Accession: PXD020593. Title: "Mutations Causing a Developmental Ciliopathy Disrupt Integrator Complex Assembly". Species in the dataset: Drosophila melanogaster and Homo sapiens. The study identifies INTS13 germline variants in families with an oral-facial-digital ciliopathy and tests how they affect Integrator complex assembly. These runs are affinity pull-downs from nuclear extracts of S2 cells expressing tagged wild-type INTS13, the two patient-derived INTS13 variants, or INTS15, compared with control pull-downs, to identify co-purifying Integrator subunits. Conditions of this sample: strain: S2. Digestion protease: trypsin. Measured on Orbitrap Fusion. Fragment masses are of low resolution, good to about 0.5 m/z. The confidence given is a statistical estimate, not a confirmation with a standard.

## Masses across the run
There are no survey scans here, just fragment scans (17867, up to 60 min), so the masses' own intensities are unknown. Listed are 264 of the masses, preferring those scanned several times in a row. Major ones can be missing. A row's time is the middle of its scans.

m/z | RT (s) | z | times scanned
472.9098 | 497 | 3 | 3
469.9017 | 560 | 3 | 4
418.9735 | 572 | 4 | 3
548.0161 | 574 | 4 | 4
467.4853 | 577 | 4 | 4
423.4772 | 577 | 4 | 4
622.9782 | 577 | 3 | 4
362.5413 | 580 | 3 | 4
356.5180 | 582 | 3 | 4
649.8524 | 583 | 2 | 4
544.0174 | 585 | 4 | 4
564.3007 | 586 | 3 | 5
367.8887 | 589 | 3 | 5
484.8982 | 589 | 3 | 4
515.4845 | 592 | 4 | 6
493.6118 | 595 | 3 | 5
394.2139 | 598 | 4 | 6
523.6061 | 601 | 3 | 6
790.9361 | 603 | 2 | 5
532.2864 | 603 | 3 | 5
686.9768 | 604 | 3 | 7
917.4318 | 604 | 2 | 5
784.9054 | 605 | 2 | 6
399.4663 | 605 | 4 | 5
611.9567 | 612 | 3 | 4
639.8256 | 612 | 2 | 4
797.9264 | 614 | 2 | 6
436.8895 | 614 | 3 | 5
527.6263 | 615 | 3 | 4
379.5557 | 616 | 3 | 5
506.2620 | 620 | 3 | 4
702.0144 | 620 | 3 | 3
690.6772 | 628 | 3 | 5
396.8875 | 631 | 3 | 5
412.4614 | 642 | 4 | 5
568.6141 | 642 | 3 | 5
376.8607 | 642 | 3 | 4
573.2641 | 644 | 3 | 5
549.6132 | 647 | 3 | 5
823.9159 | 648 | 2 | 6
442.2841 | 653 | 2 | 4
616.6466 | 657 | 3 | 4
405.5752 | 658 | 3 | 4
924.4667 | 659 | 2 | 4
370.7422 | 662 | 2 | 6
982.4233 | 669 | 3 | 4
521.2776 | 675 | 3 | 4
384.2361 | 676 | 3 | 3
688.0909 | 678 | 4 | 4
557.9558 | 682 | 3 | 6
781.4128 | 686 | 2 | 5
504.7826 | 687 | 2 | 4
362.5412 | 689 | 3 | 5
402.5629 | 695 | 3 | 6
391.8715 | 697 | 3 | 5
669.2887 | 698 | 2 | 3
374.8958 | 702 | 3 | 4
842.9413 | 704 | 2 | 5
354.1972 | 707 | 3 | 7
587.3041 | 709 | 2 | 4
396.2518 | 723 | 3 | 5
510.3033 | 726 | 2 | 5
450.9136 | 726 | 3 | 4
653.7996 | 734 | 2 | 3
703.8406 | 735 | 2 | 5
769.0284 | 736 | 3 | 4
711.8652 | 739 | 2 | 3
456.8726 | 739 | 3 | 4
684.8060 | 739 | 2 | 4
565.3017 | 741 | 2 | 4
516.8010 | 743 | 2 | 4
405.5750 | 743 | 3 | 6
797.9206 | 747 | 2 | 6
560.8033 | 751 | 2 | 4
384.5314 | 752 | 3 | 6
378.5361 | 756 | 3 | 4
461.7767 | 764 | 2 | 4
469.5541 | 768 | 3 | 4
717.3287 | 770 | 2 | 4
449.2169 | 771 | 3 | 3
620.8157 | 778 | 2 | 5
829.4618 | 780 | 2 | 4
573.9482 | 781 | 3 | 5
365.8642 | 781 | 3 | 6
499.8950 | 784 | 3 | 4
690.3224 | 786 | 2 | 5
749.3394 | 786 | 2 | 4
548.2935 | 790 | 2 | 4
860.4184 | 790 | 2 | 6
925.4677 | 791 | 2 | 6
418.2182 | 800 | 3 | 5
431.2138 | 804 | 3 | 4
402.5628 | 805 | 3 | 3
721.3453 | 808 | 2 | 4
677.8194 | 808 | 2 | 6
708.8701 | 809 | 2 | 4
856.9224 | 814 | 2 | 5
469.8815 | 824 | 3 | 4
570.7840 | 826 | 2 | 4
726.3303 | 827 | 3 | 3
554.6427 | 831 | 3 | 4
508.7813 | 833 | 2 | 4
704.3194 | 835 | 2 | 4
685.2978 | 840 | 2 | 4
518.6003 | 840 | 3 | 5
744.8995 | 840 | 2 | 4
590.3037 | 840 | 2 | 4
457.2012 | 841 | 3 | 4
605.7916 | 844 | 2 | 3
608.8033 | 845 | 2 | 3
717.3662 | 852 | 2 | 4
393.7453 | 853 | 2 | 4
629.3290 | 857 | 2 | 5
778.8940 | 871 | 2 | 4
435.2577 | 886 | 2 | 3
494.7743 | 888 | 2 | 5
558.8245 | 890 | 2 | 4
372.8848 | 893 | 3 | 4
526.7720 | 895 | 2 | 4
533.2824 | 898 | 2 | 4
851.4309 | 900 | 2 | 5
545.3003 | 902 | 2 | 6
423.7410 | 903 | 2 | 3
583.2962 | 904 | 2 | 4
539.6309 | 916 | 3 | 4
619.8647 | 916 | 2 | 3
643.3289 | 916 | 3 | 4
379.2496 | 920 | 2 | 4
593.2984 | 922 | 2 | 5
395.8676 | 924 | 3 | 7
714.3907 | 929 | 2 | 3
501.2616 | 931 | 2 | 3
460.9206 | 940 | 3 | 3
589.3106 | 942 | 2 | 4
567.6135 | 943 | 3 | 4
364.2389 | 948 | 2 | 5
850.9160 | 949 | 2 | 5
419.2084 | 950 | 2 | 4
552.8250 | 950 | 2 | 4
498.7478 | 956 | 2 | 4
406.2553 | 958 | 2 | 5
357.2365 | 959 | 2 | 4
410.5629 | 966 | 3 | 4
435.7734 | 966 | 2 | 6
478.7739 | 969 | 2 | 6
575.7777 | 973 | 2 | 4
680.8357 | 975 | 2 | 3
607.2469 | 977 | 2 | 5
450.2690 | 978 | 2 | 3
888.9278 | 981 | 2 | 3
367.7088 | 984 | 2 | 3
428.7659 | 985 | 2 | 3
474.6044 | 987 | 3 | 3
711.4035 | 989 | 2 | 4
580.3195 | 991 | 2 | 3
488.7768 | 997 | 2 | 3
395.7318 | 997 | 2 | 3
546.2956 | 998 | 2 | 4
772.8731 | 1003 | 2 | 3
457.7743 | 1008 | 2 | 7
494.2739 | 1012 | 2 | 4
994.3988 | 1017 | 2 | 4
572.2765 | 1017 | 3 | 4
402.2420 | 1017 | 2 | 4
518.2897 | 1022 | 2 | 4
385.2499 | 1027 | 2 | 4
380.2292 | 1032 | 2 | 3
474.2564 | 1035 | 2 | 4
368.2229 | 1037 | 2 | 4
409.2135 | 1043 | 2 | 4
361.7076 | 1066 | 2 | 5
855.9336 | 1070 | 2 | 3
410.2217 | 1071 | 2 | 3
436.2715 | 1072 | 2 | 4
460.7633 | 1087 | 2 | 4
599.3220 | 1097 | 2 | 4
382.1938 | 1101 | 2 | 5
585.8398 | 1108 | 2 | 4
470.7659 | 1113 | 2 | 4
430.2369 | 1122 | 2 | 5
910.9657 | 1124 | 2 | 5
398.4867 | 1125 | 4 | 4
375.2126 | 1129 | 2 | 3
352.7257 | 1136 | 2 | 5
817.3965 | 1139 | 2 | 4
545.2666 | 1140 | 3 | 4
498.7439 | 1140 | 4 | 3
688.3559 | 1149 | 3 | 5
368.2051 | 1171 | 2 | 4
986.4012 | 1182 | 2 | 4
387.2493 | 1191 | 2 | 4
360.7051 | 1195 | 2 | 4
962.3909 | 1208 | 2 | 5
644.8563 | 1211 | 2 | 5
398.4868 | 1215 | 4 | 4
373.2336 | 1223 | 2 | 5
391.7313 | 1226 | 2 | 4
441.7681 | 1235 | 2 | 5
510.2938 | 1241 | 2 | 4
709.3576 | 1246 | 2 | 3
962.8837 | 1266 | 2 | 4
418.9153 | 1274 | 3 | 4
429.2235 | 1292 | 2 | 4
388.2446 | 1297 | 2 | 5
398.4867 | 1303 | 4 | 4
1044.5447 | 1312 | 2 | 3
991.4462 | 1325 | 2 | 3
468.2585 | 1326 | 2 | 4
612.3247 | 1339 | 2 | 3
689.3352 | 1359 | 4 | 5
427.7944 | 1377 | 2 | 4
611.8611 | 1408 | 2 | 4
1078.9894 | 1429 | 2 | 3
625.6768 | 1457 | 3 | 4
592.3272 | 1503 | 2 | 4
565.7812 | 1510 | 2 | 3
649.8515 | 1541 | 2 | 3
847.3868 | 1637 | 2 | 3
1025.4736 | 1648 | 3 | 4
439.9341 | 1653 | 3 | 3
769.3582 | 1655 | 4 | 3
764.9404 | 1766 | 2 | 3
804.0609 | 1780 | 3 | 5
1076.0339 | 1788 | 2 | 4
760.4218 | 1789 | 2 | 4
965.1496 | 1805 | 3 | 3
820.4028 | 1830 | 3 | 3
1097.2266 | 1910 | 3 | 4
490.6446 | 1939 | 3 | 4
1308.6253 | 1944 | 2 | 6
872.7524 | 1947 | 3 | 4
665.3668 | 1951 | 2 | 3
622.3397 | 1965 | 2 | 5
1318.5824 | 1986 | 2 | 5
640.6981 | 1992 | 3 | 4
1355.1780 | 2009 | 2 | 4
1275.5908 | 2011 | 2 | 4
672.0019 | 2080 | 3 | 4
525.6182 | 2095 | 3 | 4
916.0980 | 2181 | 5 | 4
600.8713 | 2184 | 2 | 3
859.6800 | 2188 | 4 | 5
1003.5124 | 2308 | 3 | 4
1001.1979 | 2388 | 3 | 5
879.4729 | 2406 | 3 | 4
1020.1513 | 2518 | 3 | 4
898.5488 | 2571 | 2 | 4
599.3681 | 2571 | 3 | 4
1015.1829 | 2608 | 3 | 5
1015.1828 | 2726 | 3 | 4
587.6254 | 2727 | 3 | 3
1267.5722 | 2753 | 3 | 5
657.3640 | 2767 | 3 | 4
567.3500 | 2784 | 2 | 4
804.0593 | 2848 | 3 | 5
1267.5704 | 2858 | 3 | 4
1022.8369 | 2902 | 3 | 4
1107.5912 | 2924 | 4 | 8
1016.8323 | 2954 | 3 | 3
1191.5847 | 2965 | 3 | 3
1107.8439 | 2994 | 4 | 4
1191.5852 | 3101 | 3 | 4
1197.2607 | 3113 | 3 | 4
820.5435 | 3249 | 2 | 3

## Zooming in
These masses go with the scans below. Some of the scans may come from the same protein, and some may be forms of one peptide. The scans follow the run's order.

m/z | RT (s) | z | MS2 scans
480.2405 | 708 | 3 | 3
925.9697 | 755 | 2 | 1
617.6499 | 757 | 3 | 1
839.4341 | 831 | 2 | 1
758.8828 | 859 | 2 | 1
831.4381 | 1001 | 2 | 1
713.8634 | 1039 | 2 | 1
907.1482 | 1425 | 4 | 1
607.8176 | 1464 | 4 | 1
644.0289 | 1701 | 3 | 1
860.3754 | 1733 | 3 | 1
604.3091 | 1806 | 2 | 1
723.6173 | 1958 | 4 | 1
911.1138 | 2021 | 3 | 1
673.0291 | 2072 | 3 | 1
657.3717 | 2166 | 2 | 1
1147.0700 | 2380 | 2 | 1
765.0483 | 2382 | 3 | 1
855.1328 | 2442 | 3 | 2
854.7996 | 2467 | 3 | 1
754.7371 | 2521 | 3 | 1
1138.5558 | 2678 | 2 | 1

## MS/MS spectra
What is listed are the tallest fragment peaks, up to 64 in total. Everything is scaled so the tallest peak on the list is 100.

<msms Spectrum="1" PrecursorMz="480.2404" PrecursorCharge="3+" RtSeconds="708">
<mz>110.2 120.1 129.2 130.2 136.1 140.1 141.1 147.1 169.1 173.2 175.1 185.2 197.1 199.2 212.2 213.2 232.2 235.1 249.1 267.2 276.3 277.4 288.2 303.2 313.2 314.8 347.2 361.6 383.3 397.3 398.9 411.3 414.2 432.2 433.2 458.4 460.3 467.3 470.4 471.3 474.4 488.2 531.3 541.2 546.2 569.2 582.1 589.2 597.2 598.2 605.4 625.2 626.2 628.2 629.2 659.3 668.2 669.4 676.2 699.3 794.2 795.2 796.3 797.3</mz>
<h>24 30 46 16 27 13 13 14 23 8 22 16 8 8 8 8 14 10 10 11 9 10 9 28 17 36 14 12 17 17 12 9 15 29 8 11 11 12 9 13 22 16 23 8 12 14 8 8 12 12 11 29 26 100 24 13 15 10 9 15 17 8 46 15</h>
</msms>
Top candidate: QTFEHPAPVEQR, 99%
Explained peaks: 110.2 imm(H), 120.1 imm(F), 175.1 y1, 212.2 b2-18, 303.2 y2, 314.8 y5^2, 398.9 y7^2, 432.2 y3, 433.2 y3 iso1, 467.3 y8^2, 474.4 parent-18^3, 488.2 b4-18, 531.3 y4, 605.4 y10^2, 628.2 y5, 629.2 y5 iso1, 699.3 y6, 796.3 y7, 797.3 y7 iso1

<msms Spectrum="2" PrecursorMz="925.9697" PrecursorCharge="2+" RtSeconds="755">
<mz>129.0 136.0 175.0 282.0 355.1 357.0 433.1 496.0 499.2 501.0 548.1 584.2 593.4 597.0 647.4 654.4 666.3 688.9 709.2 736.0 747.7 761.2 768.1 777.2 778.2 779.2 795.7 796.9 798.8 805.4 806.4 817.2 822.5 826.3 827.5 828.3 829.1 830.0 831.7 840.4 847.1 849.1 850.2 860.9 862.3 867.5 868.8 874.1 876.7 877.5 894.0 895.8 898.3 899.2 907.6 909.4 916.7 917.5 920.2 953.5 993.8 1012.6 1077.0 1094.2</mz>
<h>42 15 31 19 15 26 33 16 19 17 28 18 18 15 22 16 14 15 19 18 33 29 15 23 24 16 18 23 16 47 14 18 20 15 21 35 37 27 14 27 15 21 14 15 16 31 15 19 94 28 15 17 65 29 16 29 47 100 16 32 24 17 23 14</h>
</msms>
Top candidate: LKDIQQNIHNVDEER, 98%
Explained peaks: 175.0 y1, 357.0 b3, 433.1 y3, 548.1 y4, 747.7 y12^2, 761.2 y6, 805.4 y13^2, 840.4 b7, 898.3 y7, 899.2 y7 iso1, 916.7 parent-18^2, 953.5 b8

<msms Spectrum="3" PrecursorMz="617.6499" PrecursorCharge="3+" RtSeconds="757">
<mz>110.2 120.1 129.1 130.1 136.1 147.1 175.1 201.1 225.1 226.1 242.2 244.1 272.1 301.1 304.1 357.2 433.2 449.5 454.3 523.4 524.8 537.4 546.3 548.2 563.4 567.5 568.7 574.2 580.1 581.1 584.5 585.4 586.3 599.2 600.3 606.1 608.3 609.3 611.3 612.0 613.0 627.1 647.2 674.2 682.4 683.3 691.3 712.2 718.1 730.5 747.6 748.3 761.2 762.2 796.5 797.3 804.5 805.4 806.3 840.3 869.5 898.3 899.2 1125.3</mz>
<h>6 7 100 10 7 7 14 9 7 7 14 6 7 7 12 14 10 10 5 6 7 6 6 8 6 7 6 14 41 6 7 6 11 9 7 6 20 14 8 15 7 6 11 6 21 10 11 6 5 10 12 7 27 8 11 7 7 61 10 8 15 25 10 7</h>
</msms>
The same neutral mass as scan 2, in a different charge state and at about the same time. Recurring here: that scan's b3, b7, y1, y3, y4, y6, y7 and y13^2.
Top candidate: LKDIQQNIHNVDEER, 99%
Explained peaks: 175.1 y1, 225.1 b2-17, 242.2 b2, 304.1 y2, 357.2 b3, 433.2 y3, 449.5 y7^2, 548.2 y4, 563.4 y9^2, 580.1 y14^3, 647.2 y5, 682.4 y11-18^2, 691.3 y11^2, 761.2 y6, 762.2 y6 iso1, 796.5 y13-18^2, 805.4 y13^2, 840.3 b7, 869.5 y14^2, 898.3 y7, 899.2 y7 iso1, 1125.3 y9

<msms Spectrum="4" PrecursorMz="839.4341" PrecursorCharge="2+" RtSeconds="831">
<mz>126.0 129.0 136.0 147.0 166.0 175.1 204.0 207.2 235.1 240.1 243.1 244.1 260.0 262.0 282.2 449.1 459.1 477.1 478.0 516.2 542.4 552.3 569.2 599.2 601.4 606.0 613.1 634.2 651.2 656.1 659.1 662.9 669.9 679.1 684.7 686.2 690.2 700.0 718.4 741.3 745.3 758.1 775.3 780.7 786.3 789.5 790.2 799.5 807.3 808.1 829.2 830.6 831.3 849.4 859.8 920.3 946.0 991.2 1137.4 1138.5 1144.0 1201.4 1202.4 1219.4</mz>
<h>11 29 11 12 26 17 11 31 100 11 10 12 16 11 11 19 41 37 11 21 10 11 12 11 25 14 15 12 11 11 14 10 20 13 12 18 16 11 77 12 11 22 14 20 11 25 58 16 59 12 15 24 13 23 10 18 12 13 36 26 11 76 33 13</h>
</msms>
Top candidate: LEPHPLAAATAM(ox)PSQK, 99%
Explained peaks: 147.0 y1, 243.1 b2, 449.1 a4, 459.1 y4, 477.1 b4, 478.0 b4 iso1, 601.4 y12^2 or b12-18^2, 669.9 y13^2, 718.4 y14^2, 829.2 b8, 830.6 parent-18^2, 849.4 y8, 920.3 y9, 991.2 y10, 1201.4 y12, 1202.4 y12 iso1, 1219.4 b12

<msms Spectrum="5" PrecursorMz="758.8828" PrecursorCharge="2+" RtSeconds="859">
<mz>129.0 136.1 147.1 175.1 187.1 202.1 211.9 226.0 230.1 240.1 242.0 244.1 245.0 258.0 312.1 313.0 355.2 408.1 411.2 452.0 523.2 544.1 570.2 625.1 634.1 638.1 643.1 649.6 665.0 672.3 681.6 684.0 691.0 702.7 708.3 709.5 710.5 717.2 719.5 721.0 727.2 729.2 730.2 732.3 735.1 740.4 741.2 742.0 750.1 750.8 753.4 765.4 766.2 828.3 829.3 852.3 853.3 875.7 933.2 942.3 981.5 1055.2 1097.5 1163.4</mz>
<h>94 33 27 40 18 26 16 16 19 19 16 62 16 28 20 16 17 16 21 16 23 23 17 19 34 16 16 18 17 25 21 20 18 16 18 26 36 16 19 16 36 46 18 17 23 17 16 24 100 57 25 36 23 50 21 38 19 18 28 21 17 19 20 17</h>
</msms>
Top candidate: GESSTNIVGQSNVPK, 99%
Explained peaks: 129.0 y1-18, 147.1 y1, 226.0 y2-18, 244.1 y2, 672.3 y6, 729.2 y7, 730.2 y7 iso1, 750.1 parent-18^2, 828.3 y8, 829.3 y8 iso1

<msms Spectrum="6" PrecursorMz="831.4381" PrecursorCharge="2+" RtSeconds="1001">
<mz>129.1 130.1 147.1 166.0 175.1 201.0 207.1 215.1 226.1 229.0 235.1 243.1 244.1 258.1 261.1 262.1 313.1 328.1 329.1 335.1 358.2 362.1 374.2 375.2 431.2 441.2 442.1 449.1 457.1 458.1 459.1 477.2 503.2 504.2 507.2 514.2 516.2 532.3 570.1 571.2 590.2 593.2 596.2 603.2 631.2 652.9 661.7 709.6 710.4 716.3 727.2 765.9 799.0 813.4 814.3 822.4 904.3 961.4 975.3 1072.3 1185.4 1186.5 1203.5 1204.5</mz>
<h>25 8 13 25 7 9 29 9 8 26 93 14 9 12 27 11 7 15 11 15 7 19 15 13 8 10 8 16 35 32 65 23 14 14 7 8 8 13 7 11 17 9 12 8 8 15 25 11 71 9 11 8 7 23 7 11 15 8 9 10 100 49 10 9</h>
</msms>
Against scan 4, this peptide measures about 15.99 Da lighter. Recurring here: that scan's b2, b4, y1 and y4. Moved by the same mass, divided by the ion's charge: that scan's b12 to 1203.5, y9 to 904.3, y10 to 975.3, y12 to 1185.4, y13^2 to 661.7.
Top candidate: LEPHPLAAATAMPSQK, 99%
Explained peaks: 147.1 y1, 215.1 a2, 226.1 b2-17, 243.1 b2, 258.1 y2-17, 362.1 y3, 441.2 y4-18, 449.1 a4, 459.1 y4, 477.2 b4, 590.2 y5, 593.2 y12^2 or b12-18^2, 661.7 y13^2, 710.4 y14^2, 822.4 parent-18^2, 904.3 y9, 975.3 y10, 1185.4 y12, 1186.5 y12 iso1, 1203.5 b12, 1204.5 b12 iso1

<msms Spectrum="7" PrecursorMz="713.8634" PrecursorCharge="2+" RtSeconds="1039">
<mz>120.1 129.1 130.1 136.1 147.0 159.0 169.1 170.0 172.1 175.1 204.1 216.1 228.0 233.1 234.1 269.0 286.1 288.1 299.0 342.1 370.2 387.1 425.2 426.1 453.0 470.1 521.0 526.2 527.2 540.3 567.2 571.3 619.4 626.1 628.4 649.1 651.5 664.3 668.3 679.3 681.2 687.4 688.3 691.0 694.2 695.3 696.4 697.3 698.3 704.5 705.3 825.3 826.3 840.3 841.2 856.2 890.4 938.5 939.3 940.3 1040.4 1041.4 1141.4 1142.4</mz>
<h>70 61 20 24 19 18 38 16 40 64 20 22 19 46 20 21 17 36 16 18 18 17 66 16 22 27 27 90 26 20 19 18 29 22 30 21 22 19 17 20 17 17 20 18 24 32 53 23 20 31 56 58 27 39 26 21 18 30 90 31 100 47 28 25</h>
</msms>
Top candidate: GNNTTNLWTHLR, 99%
Explained peaks: 159.0 imm(W), 172.1 b2, 175.1 y1, 269.0 b3-17, 286.1 b3, 288.1 y2, 370.2 b4-17, 387.1 b4, 425.2 y3, 426.1 y3 iso1, 470.1 b5-18 or y7^2, 521.0 y8^2, 526.2 y4, 527.2 y4 iso1, 571.3 y9^2, 628.4 y10^2, 694.2 y5-18, 704.5 parent-18^2, 825.3 y6, 826.3 y6 iso1, 939.3 y7, 940.3 y7 iso1, 1040.4 y8, 1041.4 y8 iso1, 1141.4 y9, 1142.4 y9 iso1

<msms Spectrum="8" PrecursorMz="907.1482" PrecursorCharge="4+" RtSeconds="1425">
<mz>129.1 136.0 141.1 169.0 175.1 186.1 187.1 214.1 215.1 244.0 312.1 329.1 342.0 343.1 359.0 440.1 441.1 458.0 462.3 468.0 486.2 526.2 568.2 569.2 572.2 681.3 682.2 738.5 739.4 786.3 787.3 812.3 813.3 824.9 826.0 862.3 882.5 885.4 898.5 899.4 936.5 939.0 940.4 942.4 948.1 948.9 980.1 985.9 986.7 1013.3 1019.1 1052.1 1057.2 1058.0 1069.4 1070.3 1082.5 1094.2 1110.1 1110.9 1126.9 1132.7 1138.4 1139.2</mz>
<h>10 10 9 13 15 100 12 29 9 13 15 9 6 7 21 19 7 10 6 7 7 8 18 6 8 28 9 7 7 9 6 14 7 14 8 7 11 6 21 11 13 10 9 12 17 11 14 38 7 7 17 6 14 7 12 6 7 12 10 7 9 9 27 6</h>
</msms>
Top candidate: NVDQDVLEEGNGHGDAVIDGDDYEEQMLQQHR, 99%
Explained peaks: 136.0 imm(Y), 175.1 y1, 186.1 a2, 214.1 b2, 312.1 y2, 329.1 b3, 440.1 y3, 441.1 y3 iso1, 568.2 y4, 569.2 y4 iso1, 572.2 b5, 681.3 y5, 682.2 y5 iso1, 812.3 y6, 813.3 y6 iso1, 824.9 y13^2, 862.3 y23^3, 882.5 y14^2, 885.4 a8, 939.0 y15^2, 940.4 y7, 948.1 y25^3, 985.9 y26^3, 1057.2 y28^3, 1069.4 y8, 1070.3 y8 iso1, 1082.5 b10-17, 1110.1 y19^2, 1138.4 y30^3

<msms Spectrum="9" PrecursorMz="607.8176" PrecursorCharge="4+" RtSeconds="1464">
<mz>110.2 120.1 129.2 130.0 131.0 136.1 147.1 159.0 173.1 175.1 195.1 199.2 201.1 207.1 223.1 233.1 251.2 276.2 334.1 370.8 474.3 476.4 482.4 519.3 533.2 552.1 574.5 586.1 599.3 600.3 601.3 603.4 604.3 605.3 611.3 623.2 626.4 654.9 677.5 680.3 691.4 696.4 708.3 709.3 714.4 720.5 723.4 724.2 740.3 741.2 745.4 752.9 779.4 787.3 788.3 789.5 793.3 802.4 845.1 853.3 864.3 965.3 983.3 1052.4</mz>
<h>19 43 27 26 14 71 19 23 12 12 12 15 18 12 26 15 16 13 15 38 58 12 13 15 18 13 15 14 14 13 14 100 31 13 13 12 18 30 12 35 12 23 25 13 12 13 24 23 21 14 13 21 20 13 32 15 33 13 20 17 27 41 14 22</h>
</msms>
Top candidate: HGNQDGVFQHTGLLALHEVLSR, 99%
Explained peaks: 120.1 imm(F), 175.1 y1, 195.1 b2, 370.8 y6^2, 474.3 y4, 552.1 b5, 574.5 y15^3, 603.4 y5, 611.3 b11^2, 654.9 y12^2, 696.4 b13^2, 708.3 b7, 709.3 b7 iso1, 723.4 y13^2 or y6-17, 740.3 y6, 752.9 b14^2, 787.3 y14^2, 788.3 b15^2, 845.1 b16^2, 853.3 y7, 965.3 b9-18, 983.3 b9

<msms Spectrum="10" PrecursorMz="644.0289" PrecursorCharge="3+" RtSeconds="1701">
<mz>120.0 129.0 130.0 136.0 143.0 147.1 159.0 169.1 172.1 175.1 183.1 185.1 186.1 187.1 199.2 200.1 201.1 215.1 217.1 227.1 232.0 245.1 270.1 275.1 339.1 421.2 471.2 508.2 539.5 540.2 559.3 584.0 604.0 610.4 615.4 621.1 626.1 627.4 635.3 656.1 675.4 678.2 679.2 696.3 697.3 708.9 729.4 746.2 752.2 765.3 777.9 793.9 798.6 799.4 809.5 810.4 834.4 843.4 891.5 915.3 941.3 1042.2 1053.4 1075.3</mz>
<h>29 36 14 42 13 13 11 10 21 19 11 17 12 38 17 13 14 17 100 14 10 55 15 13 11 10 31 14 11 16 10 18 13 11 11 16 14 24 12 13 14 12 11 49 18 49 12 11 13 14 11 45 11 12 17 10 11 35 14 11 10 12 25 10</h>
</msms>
Top candidate: MLVGIYSLDELPKPVAGK, 99%
Explained peaks: 129.0 y1-18, 136.0 imm(Y), 147.1 y1, 187.1 y2-17, 217.1 a2, 227.1 b2-18, 245.1 b2, 275.1 y3, 471.2 y5, 584.0 y11^2, 627.4 y12^2, 696.3 y7, 697.3 y7 iso1, 708.9 y13^2, 765.3 y14^2, 793.9 y15^2, 809.5 y8, 810.4 y8 iso1, 843.4 y16^2

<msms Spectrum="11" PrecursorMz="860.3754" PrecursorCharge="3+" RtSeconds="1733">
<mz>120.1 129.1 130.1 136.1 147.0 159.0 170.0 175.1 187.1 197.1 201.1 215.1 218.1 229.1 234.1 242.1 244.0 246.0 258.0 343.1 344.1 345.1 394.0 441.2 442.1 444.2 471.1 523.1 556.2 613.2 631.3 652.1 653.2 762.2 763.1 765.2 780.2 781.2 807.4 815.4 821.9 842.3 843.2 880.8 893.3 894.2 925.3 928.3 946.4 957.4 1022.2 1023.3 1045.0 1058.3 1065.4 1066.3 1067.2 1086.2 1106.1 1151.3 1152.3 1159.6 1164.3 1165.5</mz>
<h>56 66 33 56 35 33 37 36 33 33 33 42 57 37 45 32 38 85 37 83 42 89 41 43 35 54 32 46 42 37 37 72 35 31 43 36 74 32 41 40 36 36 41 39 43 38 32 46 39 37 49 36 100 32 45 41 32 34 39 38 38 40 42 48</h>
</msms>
Top candidate: NMVGPEDVDETLQEEIQEEC(cam)SK, 99%
Explained peaks: 147.0 y1, 218.1 a2, 234.1 y2, 246.0 b2, 345.1 b3, 394.0 y3, 523.1 y4, 652.1 y5, 653.2 y5 iso1, 780.2 y6, 781.2 y6 iso1, 842.3 b8, 893.3 y7, 957.4 b9, 1022.2 y8, 1023.3 y8 iso1, 1151.3 y9

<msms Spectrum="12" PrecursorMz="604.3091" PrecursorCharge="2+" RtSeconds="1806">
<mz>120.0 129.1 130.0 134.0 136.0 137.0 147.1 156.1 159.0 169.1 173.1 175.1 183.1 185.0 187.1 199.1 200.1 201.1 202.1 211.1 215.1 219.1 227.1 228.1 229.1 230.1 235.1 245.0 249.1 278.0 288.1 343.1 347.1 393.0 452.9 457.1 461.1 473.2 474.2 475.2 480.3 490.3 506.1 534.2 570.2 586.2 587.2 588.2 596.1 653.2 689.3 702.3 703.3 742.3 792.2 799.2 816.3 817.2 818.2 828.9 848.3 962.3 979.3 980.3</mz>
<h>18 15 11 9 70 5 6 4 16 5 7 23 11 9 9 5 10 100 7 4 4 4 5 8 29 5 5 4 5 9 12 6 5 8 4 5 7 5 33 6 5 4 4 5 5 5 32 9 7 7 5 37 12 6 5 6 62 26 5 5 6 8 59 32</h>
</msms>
Top candidate: DLYNDIWLR, 99%
Explained peaks: 136.0 imm(Y), 159.0 imm(W), 175.1 y1, 201.1 a2, 211.1 b2-18, 229.1 b2, 288.1 y2, 457.1 y3-17, 474.2 y3, 475.2 y3 iso1, 490.3 y7^2, 506.1 b4, 570.2 y4-17, 587.2 y4, 588.2 y4 iso1, 702.3 y5, 703.3 y5 iso1, 816.3 y6, 817.2 y6 iso1, 962.3 y7-17, 979.3 y7, 980.3 y7 iso1

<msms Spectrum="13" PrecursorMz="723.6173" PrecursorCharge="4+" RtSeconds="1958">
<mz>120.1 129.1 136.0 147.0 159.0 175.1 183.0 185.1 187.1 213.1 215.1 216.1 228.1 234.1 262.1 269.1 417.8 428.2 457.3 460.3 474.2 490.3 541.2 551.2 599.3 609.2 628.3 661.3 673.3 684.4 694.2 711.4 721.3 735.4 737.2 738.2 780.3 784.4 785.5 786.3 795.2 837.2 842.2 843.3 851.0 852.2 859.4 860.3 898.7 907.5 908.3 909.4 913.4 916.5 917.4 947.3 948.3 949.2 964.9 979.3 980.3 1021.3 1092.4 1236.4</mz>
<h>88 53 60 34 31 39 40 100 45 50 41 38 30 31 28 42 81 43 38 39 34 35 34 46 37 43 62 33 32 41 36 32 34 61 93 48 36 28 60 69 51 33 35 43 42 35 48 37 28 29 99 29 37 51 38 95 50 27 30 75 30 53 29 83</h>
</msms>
Top candidate: ADVHQGEPLLNFTTIYLHGWATGTHI, 99%
Explained peaks: 120.1 imm(F), 136.0 imm(Y), 159.0 imm(W), 187.1 b2, 269.1 y2, 417.8 b8^2, 474.2 b9^2, 551.2 b5, 599.3 y6, 661.3 b12^2, 735.4 y13^2, 737.2 b7, 738.2 b7 iso1, 785.5 y7, 786.3 y14^2, 842.2 y8, 859.4 y15^2, 907.5 y16-18^2, 916.5 y16^2, 947.3 b9, 948.3 b9 iso1, 964.9 y17-17^2, 979.3 y9, 980.3 y9 iso1, 1092.4 y10

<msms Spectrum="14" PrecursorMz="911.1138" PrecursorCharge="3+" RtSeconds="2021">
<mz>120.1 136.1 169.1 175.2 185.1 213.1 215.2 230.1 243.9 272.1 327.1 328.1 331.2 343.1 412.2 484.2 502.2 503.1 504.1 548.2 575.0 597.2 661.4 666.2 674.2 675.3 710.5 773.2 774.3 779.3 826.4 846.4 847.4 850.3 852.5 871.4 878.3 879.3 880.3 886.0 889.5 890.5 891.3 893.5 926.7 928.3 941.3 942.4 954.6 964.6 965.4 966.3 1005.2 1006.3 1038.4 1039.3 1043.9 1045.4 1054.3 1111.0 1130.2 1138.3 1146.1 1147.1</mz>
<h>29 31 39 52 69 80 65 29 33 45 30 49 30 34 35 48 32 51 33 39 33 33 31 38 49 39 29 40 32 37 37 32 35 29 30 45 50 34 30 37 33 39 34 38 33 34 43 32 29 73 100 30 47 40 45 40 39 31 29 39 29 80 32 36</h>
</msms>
Top candidate: unassigned

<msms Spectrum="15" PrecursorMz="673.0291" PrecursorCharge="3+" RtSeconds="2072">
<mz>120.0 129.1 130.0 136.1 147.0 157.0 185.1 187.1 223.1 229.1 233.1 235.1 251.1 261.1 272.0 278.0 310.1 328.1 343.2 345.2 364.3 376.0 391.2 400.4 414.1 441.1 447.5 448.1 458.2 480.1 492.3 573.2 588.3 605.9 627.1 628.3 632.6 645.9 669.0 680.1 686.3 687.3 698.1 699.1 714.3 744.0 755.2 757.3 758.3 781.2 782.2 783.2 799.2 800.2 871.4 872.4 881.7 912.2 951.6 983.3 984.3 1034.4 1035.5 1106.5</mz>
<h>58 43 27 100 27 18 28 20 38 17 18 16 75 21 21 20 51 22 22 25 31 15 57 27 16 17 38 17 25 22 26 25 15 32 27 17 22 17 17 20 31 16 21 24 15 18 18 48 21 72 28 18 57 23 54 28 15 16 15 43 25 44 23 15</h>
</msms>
Top candidate: HNEVFATLAYNAIDLVVK, 99%
Explained peaks: 120.0 imm(F), 136.1 imm(Y), 147.0 y1, 328.1 y3-17, 345.2 y3, 441.1 y4-17, 458.2 y4, 480.1 b4, 492.3 b9^2, 573.2 y5, 627.1 b5, 680.1 b6-18, 686.3 y6, 687.3 y6 iso1, 698.1 b6, 757.3 y7, 758.3 y7 iso1, 781.2 b7-18, 799.2 b7, 800.2 b7 iso1, 871.4 y8, 872.4 y8 iso1, 912.2 b8, 983.3 b9, 984.3 b9 iso1, 1034.4 y9, 1035.5 y9 iso1

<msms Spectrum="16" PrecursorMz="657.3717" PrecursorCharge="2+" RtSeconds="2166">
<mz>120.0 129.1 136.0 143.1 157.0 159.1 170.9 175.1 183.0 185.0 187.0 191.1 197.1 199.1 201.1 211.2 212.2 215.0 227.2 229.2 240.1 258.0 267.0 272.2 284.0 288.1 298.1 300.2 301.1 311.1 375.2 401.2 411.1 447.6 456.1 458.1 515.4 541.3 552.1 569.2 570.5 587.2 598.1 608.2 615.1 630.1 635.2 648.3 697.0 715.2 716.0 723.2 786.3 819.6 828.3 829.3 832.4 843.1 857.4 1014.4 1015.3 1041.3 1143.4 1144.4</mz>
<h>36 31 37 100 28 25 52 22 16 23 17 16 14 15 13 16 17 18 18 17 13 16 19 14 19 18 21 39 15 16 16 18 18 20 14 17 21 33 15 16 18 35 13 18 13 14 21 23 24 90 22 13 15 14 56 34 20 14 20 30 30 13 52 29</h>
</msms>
Top candidate: AVEWLQWLIR, 99%
Explained peaks: 143.1 a2, 157.0 y1-18, 159.1 imm(W), 170.9 b2, 175.1 y1, 288.1 y2, 300.2 b3, 401.2 y3, 458.1 a4, 569.2 y4-18, 587.2 y4, 648.3 parent-18^2, 715.2 y5, 716.0 y5 iso1, 828.3 y6, 829.3 y6 iso1, 1014.4 y7, 1143.4 y8, 1144.4 y8 iso1

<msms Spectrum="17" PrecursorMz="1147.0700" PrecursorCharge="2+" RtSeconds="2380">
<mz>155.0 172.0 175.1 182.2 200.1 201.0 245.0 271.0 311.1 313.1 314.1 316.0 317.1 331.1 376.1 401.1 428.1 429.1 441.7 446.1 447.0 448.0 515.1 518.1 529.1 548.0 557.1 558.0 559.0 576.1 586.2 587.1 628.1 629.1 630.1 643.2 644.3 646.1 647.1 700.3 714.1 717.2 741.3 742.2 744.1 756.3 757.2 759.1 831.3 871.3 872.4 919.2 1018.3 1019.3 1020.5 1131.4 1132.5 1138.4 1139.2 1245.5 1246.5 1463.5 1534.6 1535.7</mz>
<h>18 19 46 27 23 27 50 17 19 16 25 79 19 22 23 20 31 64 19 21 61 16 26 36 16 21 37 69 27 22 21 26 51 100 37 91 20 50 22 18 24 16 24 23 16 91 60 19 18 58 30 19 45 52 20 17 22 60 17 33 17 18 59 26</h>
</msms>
Top candidate: QAMDEAIASMNLFDLGGQLLR, 99%
Explained peaks: 172.0 a2, 175.1 y1, 200.1 b2, 271.0 y2-17, 331.1 b3, 401.1 y3, 428.1 b4-18, 429.1 b4-17, 446.1 b4, 529.1 y4, 557.1 b5-18, 558.0 b5-17, 559.0 b5-17 iso1, 586.2 y5, 628.1 b6-18, 629.1 b6-17, 630.1 b6-17 iso1, 643.2 y6, 644.3 y6 iso1, 646.1 b6, 647.1 b6 iso1, 741.3 b7-18, 756.3 y7, 759.1 b7, 871.3 y8, 872.4 y8 iso1, 1018.3 y9, 1131.4 y10, 1245.5 y11, 1246.5 y11 iso1, 1463.5 y13, 1534.6 y14, 1535.7 y14 iso1

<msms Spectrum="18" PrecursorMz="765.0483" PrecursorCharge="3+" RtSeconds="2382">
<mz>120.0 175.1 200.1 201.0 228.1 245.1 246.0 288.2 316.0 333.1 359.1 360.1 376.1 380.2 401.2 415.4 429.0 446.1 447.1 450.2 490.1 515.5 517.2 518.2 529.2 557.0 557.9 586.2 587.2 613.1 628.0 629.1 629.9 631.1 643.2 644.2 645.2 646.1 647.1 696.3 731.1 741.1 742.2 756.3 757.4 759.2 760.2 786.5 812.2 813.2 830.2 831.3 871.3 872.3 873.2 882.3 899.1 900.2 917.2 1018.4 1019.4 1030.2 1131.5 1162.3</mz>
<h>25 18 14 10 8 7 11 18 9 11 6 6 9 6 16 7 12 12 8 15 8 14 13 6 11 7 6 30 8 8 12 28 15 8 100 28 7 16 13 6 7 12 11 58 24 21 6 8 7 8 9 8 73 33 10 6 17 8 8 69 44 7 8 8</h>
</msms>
The same neutral mass as scan 17, at another charge and at about the same time. Recurring here: scan 17's y3, y4, y5, y6, y7, y8, y9 and y10.
Top candidate: QAMDEAIASMNLFDLGGQLLR, 99%
Explained peaks: 120.0 imm(F), 175.1 y1, 200.1 b2, 288.2 y2, 380.2 b7^2, 401.2 y3, 429.0 b4-17, 446.1 b4, 529.2 y4, 586.2 y5, 587.2 y5 iso1, 629.1 b6-17 or b12-18^2, 643.2 y6, 644.2 y6 iso1, 646.1 b6, 731.1 a7, 741.1 b7-18, 756.3 y7, 757.4 y7 iso1, 812.2 b8-18, 813.2 b8-17, 830.2 b8, 871.3 y8, 872.3 y8 iso1, 917.2 b9, 1018.4 y9, 1019.4 y9 iso1, 1030.2 b10-18, 1131.5 y10, 1162.3 b11

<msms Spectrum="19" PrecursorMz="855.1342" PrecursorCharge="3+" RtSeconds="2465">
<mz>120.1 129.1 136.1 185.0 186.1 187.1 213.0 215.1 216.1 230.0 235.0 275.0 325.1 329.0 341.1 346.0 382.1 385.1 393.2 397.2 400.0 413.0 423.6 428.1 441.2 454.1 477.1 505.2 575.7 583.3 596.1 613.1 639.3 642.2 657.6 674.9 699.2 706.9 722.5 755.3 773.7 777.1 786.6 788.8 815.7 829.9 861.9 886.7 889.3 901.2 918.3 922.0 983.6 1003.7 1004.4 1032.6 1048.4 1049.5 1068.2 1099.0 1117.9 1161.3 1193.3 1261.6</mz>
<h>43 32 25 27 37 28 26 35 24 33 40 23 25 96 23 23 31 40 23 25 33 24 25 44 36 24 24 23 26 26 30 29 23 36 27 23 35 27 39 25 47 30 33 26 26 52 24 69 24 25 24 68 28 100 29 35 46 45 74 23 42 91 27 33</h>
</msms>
Top candidate: VDNVEYALLTAIVIFSDRPGLEK via the M+1 peak, 99%
Explained peaks: 120.1 imm(F), 136.1 imm(Y), 215.1 b2, 329.0 b3, 428.1 b4, 699.2 y6, 773.7 y14^2, 829.9 y15^2, 886.7 y16^2, 901.2 y8, 922.0 y17^2, 1003.7 y18^2, 1048.4 y9, 1068.2 y19^2, 1117.9 y20^2, 1161.3 y10

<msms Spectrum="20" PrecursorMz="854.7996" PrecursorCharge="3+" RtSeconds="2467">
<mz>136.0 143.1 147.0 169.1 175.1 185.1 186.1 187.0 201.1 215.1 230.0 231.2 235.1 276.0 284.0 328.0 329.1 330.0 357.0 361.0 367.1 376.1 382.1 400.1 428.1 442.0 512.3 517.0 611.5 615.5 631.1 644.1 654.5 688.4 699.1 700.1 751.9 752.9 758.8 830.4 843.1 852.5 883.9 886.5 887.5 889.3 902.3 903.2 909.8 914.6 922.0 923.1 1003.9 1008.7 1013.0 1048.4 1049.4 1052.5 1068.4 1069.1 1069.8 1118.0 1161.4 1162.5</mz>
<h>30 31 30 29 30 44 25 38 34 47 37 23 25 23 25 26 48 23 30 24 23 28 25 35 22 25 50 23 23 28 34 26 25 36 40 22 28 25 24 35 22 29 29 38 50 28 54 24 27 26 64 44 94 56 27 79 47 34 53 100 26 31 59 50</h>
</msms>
Top candidate: VDNVEYALLTAIVIFSDRPGLEK, 99%
Explained peaks: 136.0 imm(Y), 147.0 y1, 187.0 a2, 215.1 b2, 276.0 y2, 329.1 b3, 428.1 b4, 631.1 y11^2, 699.1 y6, 700.1 y6 iso1, 830.4 y15^2, 886.5 y16^2, 922.0 y17^2, 1003.9 y18^2, 1048.4 y9, 1049.4 y9 iso1, 1068.4 y19^2, 1118.0 y20^2, 1161.4 y10, 1162.5 y10 iso1

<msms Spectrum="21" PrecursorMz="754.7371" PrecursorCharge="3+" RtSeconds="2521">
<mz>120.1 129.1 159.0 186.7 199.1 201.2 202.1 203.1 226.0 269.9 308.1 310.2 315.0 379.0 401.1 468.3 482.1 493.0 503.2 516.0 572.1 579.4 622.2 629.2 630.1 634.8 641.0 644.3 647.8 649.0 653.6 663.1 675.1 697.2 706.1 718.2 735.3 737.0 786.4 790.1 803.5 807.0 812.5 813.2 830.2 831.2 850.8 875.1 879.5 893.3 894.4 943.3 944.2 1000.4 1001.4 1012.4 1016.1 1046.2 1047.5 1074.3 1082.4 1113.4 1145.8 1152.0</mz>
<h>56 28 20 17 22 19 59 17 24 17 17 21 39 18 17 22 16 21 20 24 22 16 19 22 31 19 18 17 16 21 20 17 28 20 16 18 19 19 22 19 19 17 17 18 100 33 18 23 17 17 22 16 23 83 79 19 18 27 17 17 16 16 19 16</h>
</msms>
Top candidate: SNILDSIC(cam)FVLGISNLQNVR, 90%
Explained peaks: 120.1 imm(F), 202.1 b2, 315.0 b3, 516.0 y4, 629.2 y5, 630.1 b6, 813.2 y7-17, 830.2 y7, 831.2 y7 iso1, 943.3 y8, 1000.4 y9, 1113.4 y10

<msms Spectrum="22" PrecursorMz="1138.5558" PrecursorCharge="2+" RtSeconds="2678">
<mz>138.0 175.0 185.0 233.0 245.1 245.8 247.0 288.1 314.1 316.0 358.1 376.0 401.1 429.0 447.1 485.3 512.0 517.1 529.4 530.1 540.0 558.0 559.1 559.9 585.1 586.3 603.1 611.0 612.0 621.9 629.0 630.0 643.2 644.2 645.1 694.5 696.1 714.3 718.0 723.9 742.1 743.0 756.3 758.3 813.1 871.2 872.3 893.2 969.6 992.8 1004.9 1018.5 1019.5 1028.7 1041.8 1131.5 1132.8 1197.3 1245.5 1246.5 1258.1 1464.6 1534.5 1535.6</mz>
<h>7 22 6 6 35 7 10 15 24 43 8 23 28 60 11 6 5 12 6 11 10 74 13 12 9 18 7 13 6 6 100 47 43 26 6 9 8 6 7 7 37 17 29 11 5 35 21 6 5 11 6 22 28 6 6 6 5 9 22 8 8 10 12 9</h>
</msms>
Compared with scan 18, this peptide measures about 17.03 Da lighter. The peaks in common include that scan's y3, y4, y5, y6, y7, y8, y9 and y10. Moved by the same mass: scan 18's b4 to 429.0, b6 to 629.0, b8 to 813.1.
Top candidate: (pyro)-QAMDEAIASMNLFDLGGQLLR, 99%
Explained peaks: 175.0 y1, 288.1 y2, 314.1 b3, 401.1 y3, 429.0 b4, 529.4 y4, 530.1 a5, 540.0 b5-18, 558.0 b5, 559.1 b5 iso1, 586.3 y5, 611.0 b6-18, 629.0 b6, 630.0 b6 iso1, 643.2 y6, 714.3 a7, 742.1 b7, 743.0 b7 iso1, 756.3 y7, 813.1 b8, 871.2 y8, 1018.5 y9, 1131.5 y10, 1245.5 y11, 1246.5 y11 iso1

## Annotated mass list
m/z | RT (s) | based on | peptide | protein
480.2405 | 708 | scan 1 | QTFEHPAPVEQR | sORF
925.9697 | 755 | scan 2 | LKDIQQNIHNVDEER | Sgf29
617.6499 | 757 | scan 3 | LKDIQQNIHNVDEER | Sgf29
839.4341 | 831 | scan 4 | LEPHPLAAATAM(ox)PSQK | Mes2
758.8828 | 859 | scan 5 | GESSTNIVGQSNVPK | Exo70
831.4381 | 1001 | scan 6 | LEPHPLAAATAMPSQK | Mes2
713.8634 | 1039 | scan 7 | GNNTTNLWTHLR | BEAF-32
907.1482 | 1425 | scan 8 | NVDQDVLEEGNGHGDAVIDGDDYEEQMLQQHR | Mes2
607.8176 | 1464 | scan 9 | HGNQDGVFQHTGLLALHEVLSR | LD10780p (Q5U0X8)
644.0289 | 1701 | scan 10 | MLVGIYSLDELPKPVAGK | Exo70
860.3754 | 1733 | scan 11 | NMVGPEDVDETLQEEIQEEC(cam)SK | hfp
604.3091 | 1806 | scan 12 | DLYNDIWLR | IntS2
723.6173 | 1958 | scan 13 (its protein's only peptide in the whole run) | ADVHQGEPLLNFTTIYLHGWATGTHI | AIMP3 (rests on one peptide)
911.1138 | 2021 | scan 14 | unknown | -
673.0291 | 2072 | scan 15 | HNEVFATLAYNAIDLVVK | Exo70
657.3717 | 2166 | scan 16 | AVEWLQWLIR | IntS2
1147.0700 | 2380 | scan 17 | QAMDEAIASMNLFDLGGQLLR | hfp
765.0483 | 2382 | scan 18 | QAMDEAIASMNLFDLGGQLLR | hfp
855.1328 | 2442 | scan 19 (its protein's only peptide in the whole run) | VDNVEYALLTAIVIFSDRPGLEK via the M+1 peak | EcR (rests on one peptide)
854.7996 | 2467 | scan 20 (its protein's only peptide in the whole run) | VDNVEYALLTAIVIFSDRPGLEK | EcR (rests on one peptide)
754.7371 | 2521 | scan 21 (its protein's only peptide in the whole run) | SNILDSIC(cam)FVLGISNLQNVR | LD32453p (Q4QQB8) (rests on one peptide)
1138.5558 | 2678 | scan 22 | (pyro)-QAMDEAIASMNLFDLGGQLLR | hfp

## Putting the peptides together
- Scans 4, 6 and 8: 2 peptides of Mesoderm-expressed 2, isoform B (Mes2, Q9VNP3). These scans cover residues 33-48 and 339-370 of its 437 residues.
- Scans 5, 10 and 15: 3 peptides of Exocyst complex component 7 (Exo70, Q9VSJ8). These scans cover residues 340-357, 431-445 and 584-601 of its 693 residues.
- Scans 11, 17, 18 and 22: 2 peptides of Poly(U)-binding-splicing factor hfp (hfp, Q8T6B9). These scans cover residues 279-299 and 543-564 of its 637 residues.
- Scans 12 and 16: 2 peptides of Integrator complex subunit 2 (IntS2, Q9VX31). These scans cover residues 401-410 and 768-776 of its 1105 residues.